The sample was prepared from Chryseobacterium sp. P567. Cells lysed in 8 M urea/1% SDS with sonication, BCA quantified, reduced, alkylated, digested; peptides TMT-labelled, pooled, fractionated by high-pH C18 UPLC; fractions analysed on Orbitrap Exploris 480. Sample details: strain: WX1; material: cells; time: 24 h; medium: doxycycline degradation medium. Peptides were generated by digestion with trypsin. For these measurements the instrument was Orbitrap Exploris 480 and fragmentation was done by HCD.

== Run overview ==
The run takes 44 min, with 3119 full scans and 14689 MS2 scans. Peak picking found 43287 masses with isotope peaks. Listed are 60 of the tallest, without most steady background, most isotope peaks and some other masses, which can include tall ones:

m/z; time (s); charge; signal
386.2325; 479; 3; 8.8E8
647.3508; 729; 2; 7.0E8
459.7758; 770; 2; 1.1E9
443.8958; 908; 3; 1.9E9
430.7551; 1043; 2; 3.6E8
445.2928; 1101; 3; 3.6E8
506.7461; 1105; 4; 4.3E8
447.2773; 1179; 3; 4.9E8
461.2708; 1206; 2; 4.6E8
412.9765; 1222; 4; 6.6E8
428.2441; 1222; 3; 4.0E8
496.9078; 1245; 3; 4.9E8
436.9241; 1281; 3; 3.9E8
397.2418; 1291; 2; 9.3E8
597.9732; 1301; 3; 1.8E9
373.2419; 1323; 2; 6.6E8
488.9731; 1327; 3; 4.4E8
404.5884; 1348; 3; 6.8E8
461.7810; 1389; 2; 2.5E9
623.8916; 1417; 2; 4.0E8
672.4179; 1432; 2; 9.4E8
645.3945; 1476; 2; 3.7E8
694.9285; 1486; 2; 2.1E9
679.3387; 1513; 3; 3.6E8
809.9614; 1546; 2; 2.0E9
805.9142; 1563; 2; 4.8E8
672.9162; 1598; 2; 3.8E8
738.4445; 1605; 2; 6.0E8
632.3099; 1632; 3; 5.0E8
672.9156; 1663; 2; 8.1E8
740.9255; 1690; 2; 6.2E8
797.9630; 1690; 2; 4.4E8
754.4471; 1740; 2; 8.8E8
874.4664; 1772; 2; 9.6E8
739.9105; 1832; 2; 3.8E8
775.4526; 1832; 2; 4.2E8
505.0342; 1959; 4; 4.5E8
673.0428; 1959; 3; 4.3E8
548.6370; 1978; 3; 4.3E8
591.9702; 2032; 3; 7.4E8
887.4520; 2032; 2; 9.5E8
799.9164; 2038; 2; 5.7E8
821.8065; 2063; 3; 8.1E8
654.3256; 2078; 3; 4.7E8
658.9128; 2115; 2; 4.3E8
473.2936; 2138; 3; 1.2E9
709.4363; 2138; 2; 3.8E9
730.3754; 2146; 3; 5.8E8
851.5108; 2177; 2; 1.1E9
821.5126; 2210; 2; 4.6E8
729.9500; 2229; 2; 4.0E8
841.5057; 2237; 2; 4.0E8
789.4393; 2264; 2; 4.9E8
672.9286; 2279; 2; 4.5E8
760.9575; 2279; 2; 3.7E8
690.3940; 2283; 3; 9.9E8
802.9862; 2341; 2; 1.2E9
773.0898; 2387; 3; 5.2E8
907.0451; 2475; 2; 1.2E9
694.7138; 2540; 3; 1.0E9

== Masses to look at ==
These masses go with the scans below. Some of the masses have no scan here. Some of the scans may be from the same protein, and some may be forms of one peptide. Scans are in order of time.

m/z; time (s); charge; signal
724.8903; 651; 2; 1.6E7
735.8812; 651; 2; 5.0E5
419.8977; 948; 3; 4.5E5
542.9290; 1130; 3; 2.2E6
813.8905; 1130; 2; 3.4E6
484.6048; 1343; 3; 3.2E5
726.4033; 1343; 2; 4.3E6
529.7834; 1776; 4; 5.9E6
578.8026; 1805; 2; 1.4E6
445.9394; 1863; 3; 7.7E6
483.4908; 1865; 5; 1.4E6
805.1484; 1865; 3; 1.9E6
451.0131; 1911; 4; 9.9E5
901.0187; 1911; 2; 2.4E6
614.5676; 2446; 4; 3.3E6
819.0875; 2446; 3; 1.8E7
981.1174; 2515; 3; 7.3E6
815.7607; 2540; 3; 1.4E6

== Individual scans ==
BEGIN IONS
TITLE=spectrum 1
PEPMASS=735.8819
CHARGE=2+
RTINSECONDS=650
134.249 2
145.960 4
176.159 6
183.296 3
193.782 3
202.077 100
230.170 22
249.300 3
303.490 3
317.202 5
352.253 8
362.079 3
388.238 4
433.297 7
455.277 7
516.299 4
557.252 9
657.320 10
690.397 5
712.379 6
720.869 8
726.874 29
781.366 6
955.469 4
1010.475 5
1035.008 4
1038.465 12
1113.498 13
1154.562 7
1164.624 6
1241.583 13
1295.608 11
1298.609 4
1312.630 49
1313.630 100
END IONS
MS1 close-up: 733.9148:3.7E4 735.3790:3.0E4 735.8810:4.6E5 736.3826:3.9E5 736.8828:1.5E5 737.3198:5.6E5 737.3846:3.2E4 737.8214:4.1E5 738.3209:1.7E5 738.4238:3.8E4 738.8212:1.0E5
Peak labels:
- y2, 433.297
- y4, 690.397
- y6, 955.469
- y8, 1154.562
- b1, 317.202
- b2, 388.238
- b3, 516.299
- b5, 781.366
- b7, 1038.465
- a7, 1010.475
- precursor-H2O++, 726.874
- intact tag, 230.170
Best match: (tmt)-SAQNEQEGK(tmt) and a sodium ion in place of a proton (+21.982 Da), position not fixed by the fragments
Confidence: fair
Runners-up: none in contention
Source protein: Tetratricopeptide repeat protein (EU348_18265, A0A411DRL9, Chryseobacterium indologenes), if the peptide is right

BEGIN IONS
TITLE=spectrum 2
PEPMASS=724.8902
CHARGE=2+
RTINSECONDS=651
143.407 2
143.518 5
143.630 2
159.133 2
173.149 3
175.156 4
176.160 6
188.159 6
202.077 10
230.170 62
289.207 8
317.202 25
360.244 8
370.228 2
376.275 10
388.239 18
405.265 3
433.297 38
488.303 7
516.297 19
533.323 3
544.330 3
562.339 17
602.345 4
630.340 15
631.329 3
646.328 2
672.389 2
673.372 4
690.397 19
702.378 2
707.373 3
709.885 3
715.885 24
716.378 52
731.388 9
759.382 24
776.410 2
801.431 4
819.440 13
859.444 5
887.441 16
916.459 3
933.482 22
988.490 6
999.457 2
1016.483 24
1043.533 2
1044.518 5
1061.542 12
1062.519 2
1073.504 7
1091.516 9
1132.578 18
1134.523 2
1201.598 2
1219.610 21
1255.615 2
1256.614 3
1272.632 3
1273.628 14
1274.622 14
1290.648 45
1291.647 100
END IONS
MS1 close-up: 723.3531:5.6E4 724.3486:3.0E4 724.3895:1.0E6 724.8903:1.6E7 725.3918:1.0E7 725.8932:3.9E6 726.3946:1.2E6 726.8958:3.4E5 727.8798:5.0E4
Peak labels:
- y1, 376.275
- y2, 433.297
- y3, 562.339
- y4, 690.397
- y5, 819.440
- y6, 933.482
- y7, 1061.542
- y8, 1132.578
- b1, 317.202
- b2, 388.239
- b3, 516.297
- b4, 630.340
- b5, 759.382
- b6, 887.441
- b7, 1016.483
- b8, 1073.504
- y3-H2O, 544.330
- y4-H2O, 672.389
- y4-NH3, 673.372
- y5-H2O, 801.431
- y6-NH3, 916.459
- y7-H2O, 1043.533
- y7-NH3, 1044.518
- b2-H2O, 370.228
- b7-NH3, 999.457
- a1, 289.207
- a2, 360.244
- a3, 488.303
- a4, 602.345
- a5, 731.388
- a6, 859.444
- a7, 988.490
- precursor-H2O++, 715.885
- precursor-NH3++, 716.378
- intact tag, 230.170
Best match: (tmt)-SAQNEQEGK(tmt)
Confidence: firm
Runners-up: none in contention
Source protein: Tetratricopeptide repeat protein (EU348_18265, A0A411DRL9, Chryseobacterium indologenes)

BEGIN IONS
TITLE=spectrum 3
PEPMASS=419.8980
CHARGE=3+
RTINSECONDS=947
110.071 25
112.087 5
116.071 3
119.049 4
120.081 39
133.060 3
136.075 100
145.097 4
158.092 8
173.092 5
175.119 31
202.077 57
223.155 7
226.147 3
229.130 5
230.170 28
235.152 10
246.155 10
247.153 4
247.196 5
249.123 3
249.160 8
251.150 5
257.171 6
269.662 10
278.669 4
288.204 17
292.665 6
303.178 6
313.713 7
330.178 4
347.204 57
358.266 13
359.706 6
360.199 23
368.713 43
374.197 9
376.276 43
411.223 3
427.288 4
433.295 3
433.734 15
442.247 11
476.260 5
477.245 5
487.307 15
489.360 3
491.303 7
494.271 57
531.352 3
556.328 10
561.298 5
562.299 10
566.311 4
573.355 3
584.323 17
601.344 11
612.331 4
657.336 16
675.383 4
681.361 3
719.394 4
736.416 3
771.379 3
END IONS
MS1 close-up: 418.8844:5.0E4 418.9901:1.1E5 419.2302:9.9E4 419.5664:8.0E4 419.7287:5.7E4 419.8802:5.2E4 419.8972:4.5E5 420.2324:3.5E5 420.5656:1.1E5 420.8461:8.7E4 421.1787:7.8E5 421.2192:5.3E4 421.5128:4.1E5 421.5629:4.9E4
Peak labels:
- y1, 175.119
- y2, 246.155
- y3, 347.204
- y4, 494.271
- y5, 657.336
- y6, 771.379
- b1, 358.266
- b2, 487.307
- b3, 601.344
- y1-NH3, 158.092
- y2-NH3, 229.130
- y3-NH3, 330.178
- y4-H2O, 476.260
- y4-NH3, 477.245
- b2-H2O++, 235.152
- b3-NH3, 584.323
- b3-NH3++, 292.665
- b4-NH3++, 374.197
- a3, 573.355
- TA-CO internal, 145.097
- TA internal, 173.092
- FT internal, 249.123
- immonium R-NH3, 112.087
- immonium F, 120.081
- immonium Y, 136.075
- intact tag, 230.170
Best match: (tmt)-KENYFTAR
Confidence: tentative
Runners-up: K(tmt)ENYFTAR - tentative
Source protein: DNA-binding response regulator (AOB46_08200, A0A0N0ZXA0, Chryseobacterium indologenes)

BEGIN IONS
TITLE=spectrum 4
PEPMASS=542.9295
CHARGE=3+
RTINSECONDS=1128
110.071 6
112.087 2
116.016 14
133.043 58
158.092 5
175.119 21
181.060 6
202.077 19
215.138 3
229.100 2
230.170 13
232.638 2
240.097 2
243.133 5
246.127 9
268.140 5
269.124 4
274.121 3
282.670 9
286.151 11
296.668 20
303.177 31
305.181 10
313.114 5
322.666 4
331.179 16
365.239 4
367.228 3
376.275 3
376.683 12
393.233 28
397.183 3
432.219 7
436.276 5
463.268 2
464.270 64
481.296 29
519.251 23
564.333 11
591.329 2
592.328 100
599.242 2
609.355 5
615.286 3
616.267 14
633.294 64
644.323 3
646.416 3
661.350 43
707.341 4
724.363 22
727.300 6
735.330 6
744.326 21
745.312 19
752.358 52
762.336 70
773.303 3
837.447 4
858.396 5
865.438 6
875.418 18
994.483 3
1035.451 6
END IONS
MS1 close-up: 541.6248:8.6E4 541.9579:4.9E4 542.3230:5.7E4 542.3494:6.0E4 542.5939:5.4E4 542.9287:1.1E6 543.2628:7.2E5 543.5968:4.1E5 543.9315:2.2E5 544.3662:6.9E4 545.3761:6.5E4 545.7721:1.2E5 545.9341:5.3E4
Peak labels:
- y1, 175.119
- y2, 303.177
- y3, 432.219
- y4, 519.251
- y5, 633.294
- y6, 762.336
- y7, 875.418
- y8, 1035.451
- b1, 393.233
- b2, 464.270
- b3, 592.328
- b4, 752.358
- b5, 865.438
- b6, 994.483
- y1-NH3, 158.092
- y2-NH3, 286.151
- y5-H2O, 615.286
- y5-NH3, 616.267
- y6-H2O, 744.326
- y6-NH3, 745.312
- y7-NH3, 858.396
- b4-NH3, 735.330
- a1, 365.239
- a2, 436.276
- a3, 564.333
- a4, 724.363
- a5, 837.447
- LE-CO internal, 215.138
- LE internal, 243.133
- C(cam)L-CO internal, 246.127
- C(cam)L internal, 274.121
- immonium R-NH3, 112.087
- immonium C(cam), 133.043
- intact tag, 230.170
Best match: (tmt)-YAQC(cam)LENSEQR
Confidence: firm
Runners-up: none in contention
Source protein: GNAT family N-acetyltransferase (EU348_21640, A0A411DTC1, Chryseobacterium indologenes)

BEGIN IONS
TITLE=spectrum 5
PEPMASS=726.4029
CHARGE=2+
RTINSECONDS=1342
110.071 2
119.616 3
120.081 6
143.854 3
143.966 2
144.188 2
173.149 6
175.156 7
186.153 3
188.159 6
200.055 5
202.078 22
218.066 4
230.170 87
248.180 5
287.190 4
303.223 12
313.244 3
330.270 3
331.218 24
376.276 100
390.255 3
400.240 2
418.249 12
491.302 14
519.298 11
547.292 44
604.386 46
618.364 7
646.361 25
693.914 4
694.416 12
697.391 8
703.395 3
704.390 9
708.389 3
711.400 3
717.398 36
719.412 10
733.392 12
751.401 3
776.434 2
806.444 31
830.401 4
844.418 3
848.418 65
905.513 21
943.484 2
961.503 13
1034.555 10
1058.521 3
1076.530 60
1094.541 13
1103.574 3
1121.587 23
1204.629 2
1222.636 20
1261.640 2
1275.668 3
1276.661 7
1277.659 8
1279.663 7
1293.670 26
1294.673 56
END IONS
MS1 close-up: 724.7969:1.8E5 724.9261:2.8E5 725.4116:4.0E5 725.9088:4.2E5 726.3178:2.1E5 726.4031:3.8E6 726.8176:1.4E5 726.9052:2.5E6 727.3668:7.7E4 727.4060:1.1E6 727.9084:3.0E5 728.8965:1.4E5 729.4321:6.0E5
Peak labels:
- y1, 376.276
- y2, 491.302
- y3, 604.386
- y4, 719.412
- y5, 806.444
- y6, 905.513
- y7, 1034.555
- y8, 1121.587
- b1, 331.218
- b2, 418.249
- b3, 547.292
- b4, 646.361
- b5, 733.392
- b6, 848.418
- b7, 961.503
- b8, 1076.530
- y8-H2O, 1103.574
- b2-H2O, 400.240
- b6-H2O, 830.401
- b7-H2O, 943.484
- b8-H2O, 1058.521
- a1, 303.223
- a2, 390.255
- a3, 519.298
- a4, 618.364
- precursor-H2O++, 717.398
- intact tag, 230.170
Best match: (tmt)-TSEVSDLDK(tmt)
Confidence: firm
Runners-up: none in contention
Source protein: Uncharacterized protein (EU348_12465, A0A411DNK6, Chryseobacterium indologenes)

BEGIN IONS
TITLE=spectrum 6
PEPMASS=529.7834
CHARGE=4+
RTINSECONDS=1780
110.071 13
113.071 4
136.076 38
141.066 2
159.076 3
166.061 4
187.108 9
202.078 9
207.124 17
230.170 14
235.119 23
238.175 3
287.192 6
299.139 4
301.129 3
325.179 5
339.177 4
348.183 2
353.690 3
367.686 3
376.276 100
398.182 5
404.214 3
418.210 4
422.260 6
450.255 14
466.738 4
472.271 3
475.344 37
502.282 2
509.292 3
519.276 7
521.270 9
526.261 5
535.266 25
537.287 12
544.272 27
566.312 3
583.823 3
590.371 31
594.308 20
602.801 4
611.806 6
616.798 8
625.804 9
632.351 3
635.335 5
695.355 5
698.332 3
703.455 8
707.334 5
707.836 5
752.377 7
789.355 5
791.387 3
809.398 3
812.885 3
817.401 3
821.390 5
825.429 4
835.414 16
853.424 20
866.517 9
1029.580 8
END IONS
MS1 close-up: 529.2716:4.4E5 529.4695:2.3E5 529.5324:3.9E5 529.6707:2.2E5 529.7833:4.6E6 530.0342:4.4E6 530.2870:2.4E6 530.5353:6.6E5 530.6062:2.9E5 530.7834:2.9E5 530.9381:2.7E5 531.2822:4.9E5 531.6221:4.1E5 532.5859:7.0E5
Peak labels:
- y1, 376.276
- y2, 475.344
- y2++, 238.175
- y3, 590.371
- y4, 703.455
- y5, 866.517
- y6, 1029.580
- y7++, 583.823
- y8++, 632.351
- b1, 287.192
- b2, 450.255
- b3, 537.287
- b4, 594.308
- b5, 695.355
- b6, 752.377
- b7, 853.424
- b9++, 544.272
- b10++, 625.804
- b11++, 707.334
- b13++, 821.390
- y13-NH3++, 825.429
- b3-H2O, 519.276
- b7-H2O, 835.414
- b9-H2O++, 535.266
- b10-H2O++, 616.798
- b11-H2O++, 698.332
- a2, 422.260
- a3, 509.292
- a4, 566.312
- GT-H2O internal, 141.066
- GT internal, 159.076
- PH-CO internal, 207.124
- PH internal, 235.119
- HY internal, 301.129
- PHY internal, 398.182
- PHYYLD internal, 789.355
- immonium H, 110.071
- immonium Y, 136.076
- intact tag, 230.170
- b11++ isotope, 707.836
Best match: (tmt)-GYSGTGTPHYYLDVK(tmt)
Confidence: firm
Runners-up: none in contention
Source protein: Uncharacterized protein (EU348_12325, A0A411DNI2, Chryseobacterium indologenes)

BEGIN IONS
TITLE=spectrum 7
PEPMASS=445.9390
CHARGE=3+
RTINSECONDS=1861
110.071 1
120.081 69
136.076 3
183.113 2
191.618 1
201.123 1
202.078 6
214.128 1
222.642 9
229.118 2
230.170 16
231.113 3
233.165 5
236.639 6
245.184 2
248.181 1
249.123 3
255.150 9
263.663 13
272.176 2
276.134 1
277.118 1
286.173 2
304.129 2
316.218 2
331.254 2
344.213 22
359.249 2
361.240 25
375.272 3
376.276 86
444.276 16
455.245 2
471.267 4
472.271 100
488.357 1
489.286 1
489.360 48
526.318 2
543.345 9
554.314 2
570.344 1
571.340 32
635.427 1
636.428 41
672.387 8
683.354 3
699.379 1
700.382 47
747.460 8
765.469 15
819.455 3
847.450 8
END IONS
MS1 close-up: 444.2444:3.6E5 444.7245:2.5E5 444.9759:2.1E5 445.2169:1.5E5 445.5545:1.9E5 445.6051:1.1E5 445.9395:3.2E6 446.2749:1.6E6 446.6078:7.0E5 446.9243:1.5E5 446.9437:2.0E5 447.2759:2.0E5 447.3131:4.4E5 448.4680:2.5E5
Peak labels:
- y1, 376.276
- y2, 489.360
- y2++, 245.184
- y3, 636.428
- y4, 765.469
- b1, 344.213
- b3, 571.340
- b4, 700.382
- b5, 847.450
- y1-NH3, 359.249
- y4-H2O, 747.460
- b3-NH3, 554.314
- b4-NH3, 683.354
- a1, 316.218
- a3, 543.345
- a4, 672.387
- a5, 819.455
- EF-CO internal, 249.123
- EF internal, 277.118
- immonium F, 120.081
- intact tag, 230.170
Best match: (tmt)-NLNEFLK(tmt)
Confidence: firm
Runners-up: none in contention
Source protein: Lipoprotein (EU348_16145, A0A411DQL5, Chryseobacterium indologenes)

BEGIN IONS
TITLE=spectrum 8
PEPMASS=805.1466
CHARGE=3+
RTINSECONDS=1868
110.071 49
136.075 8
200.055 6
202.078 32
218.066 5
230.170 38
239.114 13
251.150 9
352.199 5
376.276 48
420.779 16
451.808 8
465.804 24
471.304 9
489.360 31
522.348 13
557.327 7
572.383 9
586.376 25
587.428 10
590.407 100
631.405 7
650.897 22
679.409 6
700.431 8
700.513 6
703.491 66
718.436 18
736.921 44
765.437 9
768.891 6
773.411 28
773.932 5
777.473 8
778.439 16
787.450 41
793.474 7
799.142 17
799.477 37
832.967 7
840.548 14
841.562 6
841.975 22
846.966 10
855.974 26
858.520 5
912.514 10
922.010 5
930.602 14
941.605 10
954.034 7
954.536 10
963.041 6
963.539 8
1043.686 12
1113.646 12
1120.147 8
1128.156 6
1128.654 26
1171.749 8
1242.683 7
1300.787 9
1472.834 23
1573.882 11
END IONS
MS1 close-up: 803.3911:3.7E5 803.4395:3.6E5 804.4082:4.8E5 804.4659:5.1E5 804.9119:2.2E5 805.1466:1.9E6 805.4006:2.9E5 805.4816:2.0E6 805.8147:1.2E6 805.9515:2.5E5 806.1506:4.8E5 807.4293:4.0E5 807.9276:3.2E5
Peak labels:
- y1, 376.276
- y2, 489.360
- y3, 590.407
- y4, 703.491
- y5, 840.548
- y5++, 420.779
- y6, 941.605
- y6++, 471.304
- y8, 1113.646
- y8++, 557.327
- y9, 1242.683
- b1, 587.428
- b2, 700.513
- b4, 930.602
- b4++, 465.804
- b5, 1043.686
- b5++, 522.348
- b6, 1171.749
- b6++, 586.376
- b7, 1300.787
- b7++, 650.897
- b8++, 679.409
- b9, 1472.834
- b9++, 736.921
- b10, 1573.882
- b10++, 787.450
- b11++, 855.974
- b12++, 912.514
- b13++, 963.041
- b10-H2O++, 778.439
- b11-H2O++, 846.966
- b13-H2O++, 954.034
- b13-NH3++, 954.536
- precursor-H2O+++, 799.142
- precursor-NH3+++, 799.477
- TH internal, 239.114
- HL internal, 251.150
- THL internal, 352.199
- immonium H, 110.071
- intact tag, 230.170
- b13++ isotope, 963.539
Best match: (tmt)-K(tmt)ITELQEGDTHLTLK(tmt)
Confidence: firm
Runners-up: none in contention
Source protein: Nitronate monooxygenase (EU348_16515, A0A411DU54, Chryseobacterium indologenes)

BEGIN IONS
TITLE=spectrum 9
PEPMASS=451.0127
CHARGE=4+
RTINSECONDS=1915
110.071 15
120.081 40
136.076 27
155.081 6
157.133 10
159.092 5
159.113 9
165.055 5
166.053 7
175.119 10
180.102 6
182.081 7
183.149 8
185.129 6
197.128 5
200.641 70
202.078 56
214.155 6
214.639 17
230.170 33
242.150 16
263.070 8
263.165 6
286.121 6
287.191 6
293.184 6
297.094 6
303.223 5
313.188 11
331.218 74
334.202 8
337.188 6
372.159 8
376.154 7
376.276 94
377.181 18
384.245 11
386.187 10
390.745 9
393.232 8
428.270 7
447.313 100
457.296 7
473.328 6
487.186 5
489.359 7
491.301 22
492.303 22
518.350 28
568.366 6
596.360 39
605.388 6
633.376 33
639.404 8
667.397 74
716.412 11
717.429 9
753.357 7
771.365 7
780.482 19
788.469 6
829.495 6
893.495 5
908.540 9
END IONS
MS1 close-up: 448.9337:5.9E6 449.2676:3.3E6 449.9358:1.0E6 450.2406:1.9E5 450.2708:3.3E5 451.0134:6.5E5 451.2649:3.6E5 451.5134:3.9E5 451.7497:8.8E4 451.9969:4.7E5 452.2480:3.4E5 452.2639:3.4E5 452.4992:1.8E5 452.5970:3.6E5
Peak labels:
- y1, 376.276
- y2, 447.313
- y3, 518.350
- y4, 633.376
- y6, 893.495
- b1, 331.218
- b2, 428.270
- b4, 596.360
- b5, 667.397
- b6, 780.482
- b7, 908.540
- y5-CH4SO, 716.412
- y6-CH4SO, 829.495
- a1, 303.223
- a4, 568.366
- a5, 639.404
- AI-CO internal, 157.133
- AI internal, 185.129
- IQ-CO internal, 214.155
- IQ internal, 242.150
- M(ox)D internal, 263.070
- AIQ internal, 313.188
- PPAA internal, 337.188
- LM(ox)D internal, 376.154
- intact tag, 230.170
Best match: (tmt)-TPPAAIQLM(ox)DAAK(tmt)
Confidence: firm
Runners-up: none in contention
Source protein: Large ribosomal subunit protein uL11 (rplK, A0A1Z3W4Y3, Chryseobacterium indologenes)

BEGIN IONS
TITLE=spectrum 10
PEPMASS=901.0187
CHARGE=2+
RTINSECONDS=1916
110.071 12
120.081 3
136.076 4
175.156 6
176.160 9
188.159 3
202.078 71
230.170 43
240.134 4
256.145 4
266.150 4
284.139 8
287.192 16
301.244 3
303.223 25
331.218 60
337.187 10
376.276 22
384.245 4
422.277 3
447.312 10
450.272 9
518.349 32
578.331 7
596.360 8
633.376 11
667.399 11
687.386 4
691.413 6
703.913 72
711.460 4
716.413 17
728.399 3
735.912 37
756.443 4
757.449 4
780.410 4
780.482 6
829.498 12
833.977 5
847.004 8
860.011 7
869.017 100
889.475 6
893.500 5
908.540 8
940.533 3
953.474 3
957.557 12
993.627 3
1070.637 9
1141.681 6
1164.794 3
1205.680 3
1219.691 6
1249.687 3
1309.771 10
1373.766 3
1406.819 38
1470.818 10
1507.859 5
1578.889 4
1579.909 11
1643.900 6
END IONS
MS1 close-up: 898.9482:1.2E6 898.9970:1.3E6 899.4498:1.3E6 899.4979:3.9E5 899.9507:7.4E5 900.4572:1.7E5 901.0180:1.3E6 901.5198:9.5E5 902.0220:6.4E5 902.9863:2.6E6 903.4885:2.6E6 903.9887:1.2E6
The same neutral mass as scan 9, at another charge and at about the same time. Recurring here: that scan's b5, b6, b7, y1, y2, y3, y4 and y6.
Peak labels:
- y1, 376.276
- y2, 447.312
- y3, 518.349
- y4, 633.376
- y5, 780.410
- y6, 893.500
- y9, 1205.680
- y11, 1373.766
- y11++, 687.386
- y12, 1470.818
- y12++, 735.912
- b1, 331.218
- b4, 596.360
- b5, 667.399
- b6, 780.482
- b7, 908.540
- y5-CH4SO, 716.413
- y6-CH4SO, 829.498
- y7-CH4SO, 957.557
- y8-CH4SO, 1070.637
- y9-CH4SO, 1141.681
- y11-CH4SO, 1309.771
- y12-CH4SO, 1406.819
- y12-CH4SO++, 703.913
- b10-CH4SO, 1219.691
- a1, 303.223
- precursor-CH4SO++, 869.017
- PAA internal, 240.134
- PPA internal, 266.150
- PPAA internal, 337.187
- PPAAI internal, 450.272
- PPAAIQ internal, 578.331
- intact tag, 230.170
Best match: (tmt)-TPPAAIQLM(ox)DAAK(tmt)
Confidence: firm
Runners-up: none in contention
Source protein: Large ribosomal subunit protein uL11 (rplK, A0A1Z3W4Y3, Chryseobacterium indologenes)

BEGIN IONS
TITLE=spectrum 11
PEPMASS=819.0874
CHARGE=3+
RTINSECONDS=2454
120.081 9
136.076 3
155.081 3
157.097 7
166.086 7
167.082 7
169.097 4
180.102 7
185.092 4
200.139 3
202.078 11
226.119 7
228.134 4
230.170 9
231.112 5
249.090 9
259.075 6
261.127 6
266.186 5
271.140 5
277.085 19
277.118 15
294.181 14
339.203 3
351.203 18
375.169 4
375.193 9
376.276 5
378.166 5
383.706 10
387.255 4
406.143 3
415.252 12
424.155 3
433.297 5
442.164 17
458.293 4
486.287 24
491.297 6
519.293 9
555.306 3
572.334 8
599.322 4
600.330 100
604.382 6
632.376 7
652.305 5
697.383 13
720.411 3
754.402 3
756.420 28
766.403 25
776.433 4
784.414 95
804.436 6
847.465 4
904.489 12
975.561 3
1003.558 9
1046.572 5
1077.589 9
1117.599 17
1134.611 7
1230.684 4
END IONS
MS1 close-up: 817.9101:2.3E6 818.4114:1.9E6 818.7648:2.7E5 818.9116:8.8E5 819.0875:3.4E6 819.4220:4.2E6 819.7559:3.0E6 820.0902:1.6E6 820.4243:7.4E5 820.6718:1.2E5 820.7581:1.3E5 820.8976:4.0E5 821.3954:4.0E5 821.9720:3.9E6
Peak labels:
- y1, 166.086
- y3, 442.164
- b3, 415.252
- b4, 486.287
- b5, 600.330
- b6, 697.383
- b7, 784.414
- b10, 1077.589
- b11, 1134.611
- y2-H2O, 277.118
- y3-CH4SO, 378.166
- y3-H2O, 424.155
- b7-H2O, 766.403
- a3, 387.255
- a4, 458.293
- a5, 572.334
- a7, 756.420
- GP internal, 155.081
- VG internal, 157.097
- PS-H2O internal, 167.082
- PA internal, 169.097
- PS internal, 185.092
- NI-CO internal, 200.139
- GPA internal, 226.119
- NI internal, 228.134
- M(ox)E-CO internal, 249.090
- M(ox)E-H2O internal, 259.075
- IM(ox) internal, 261.127
- GVN internal, 271.140
- M(ox)E internal, 277.085
- PPV internal, 294.181
- GPAL internal, 339.203
- PPVG internal, 351.203
- NIM(ox) internal, 375.169
- PPVGPA internal, 519.293
- immonium F, 120.081
- intact tag, 230.170
Best match: (tmt)-GGAANPSPPVGPALGSAGVNIM(ox)EF
Confidence: good
Runners-up: none in contention
Source protein: Large ribosomal subunit protein uL11 (rplK, A0A1Z3W4Y3, Chryseobacterium indologenes)

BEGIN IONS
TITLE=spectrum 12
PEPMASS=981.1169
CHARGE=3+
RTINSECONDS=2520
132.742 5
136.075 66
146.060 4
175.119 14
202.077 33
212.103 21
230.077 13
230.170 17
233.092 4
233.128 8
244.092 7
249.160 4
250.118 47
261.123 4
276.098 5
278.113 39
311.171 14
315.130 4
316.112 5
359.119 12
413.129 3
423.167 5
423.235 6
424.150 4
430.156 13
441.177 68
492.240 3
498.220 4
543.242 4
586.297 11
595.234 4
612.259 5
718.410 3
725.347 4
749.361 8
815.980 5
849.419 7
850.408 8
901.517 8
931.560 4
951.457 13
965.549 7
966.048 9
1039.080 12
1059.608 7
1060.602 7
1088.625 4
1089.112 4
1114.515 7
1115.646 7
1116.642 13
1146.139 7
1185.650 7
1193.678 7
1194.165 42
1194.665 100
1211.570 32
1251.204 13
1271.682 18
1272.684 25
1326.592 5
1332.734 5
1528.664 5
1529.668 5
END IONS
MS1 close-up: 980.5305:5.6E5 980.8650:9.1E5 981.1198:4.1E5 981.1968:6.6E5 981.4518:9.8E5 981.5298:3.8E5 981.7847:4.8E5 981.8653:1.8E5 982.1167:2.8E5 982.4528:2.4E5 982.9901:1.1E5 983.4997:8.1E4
Peak labels:
- y1, 175.119
- y3, 423.235
- y4, 586.297
- y5, 749.361
- y6, 850.408
- y7, 951.457
- y8, 1114.515
- y9, 1211.570
- y10, 1326.592
- y12, 1528.664
- b2, 230.077
- b3, 359.119
- b4, 430.156
- b5, 543.242
- b4-NH3, 413.129
- b6-H2O, 612.259
- b7-H2O, 725.347
- DQA internal, 315.130
- DEA internal, 316.112
- immonium Y, 136.075
- y12 isotope, 1529.668
Best match: NDEALSLLDQAATASDDPYTTYYFTR
Confidence: firm
Runners-up: none in contention
Source protein: Tetratricopeptide repeat protein (EU348_18265, A0A411DRL9, Chryseobacterium indologenes)

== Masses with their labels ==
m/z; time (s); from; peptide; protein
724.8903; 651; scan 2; (tmt)-SAQNEQEGK(tmt); Tetratricopeptide repeat protein (A0A411DRL9)
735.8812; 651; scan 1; (tmt)-SAQNEQEGK(tmt) with a sodium ion in place of a proton (+21.982 Da); the site is not settled (uncertain); Tetratricopeptide repeat protein (A0A411DRL9), if the peptide is right
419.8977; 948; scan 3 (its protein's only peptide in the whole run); (tmt)-KENYFTAR (site uncertain); DNA-binding response regulator (A0A0N0ZXA0) (rests on one peptide)
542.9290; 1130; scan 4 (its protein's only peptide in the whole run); (tmt)-YAQC(cam)LENSEQR; GNAT family N-acetyltransferase (A0A411DTC1) (rests on one peptide)
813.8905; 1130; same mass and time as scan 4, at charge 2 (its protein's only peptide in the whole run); (tmt)-YAQC(cam)LENSEQR; GNAT family N-acetyltransferase (A0A411DTC1) (rests on one peptide)
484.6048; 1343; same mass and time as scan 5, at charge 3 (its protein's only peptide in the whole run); (tmt)-TSEVSDLDK(tmt); Uncharacterized protein (A0A411DNK6) (rests on one peptide)
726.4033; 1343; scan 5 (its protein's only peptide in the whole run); (tmt)-TSEVSDLDK(tmt); Uncharacterized protein (A0A411DNK6) (rests on one peptide)
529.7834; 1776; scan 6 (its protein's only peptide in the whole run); (tmt)-GYSGTGTPHYYLDVK(tmt); Uncharacterized protein (A0A411DNI2) (rests on one peptide)
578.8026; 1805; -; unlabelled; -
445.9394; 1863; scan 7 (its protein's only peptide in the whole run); (tmt)-NLNEFLK(tmt); Lipoprotein (A0A411DQL5) (rests on one peptide)
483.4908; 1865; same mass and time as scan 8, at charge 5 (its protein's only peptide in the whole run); (tmt)-K(tmt)ITELQEGDTHLTLK(tmt); Nitronate monooxygenase (A0A411DU54) (rests on one peptide)
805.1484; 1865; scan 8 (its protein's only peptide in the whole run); (tmt)-K(tmt)ITELQEGDTHLTLK(tmt); Nitronate monooxygenase (A0A411DU54) (rests on one peptide)
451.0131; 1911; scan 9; (tmt)-TPPAAIQLM(ox)DAAK(tmt); rplK
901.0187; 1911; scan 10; (tmt)-TPPAAIQLM(ox)DAAK(tmt); rplK
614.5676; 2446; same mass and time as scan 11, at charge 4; (tmt)-GGAANPSPPVGPALGSAGVNIM(ox)EF; rplK
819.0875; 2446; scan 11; (tmt)-GGAANPSPPVGPALGSAGVNIM(ox)EF; rplK
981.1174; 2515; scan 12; NDEALSLLDQAATASDDPYTTYYFTR; Tetratricopeptide repeat protein (A0A411DRL9)
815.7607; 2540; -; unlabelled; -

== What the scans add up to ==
- Scans 2 and 12: 2 peptides of Tetratricopeptide repeat protein (EU348_18265, A0A411DRL9, Chryseobacterium indologenes). These scans cover residues 7-15 and 166-191 of its 235 residues. Scan 1 may belong here too.
- Scans 9, 10 and 11: 2 peptides of Large ribosomal subunit protein uL11 (rplK, A0A1Z3W4Y3, Chryseobacterium indologenes). These scans cover residues 15-38 and 72-84 of its 148 residues.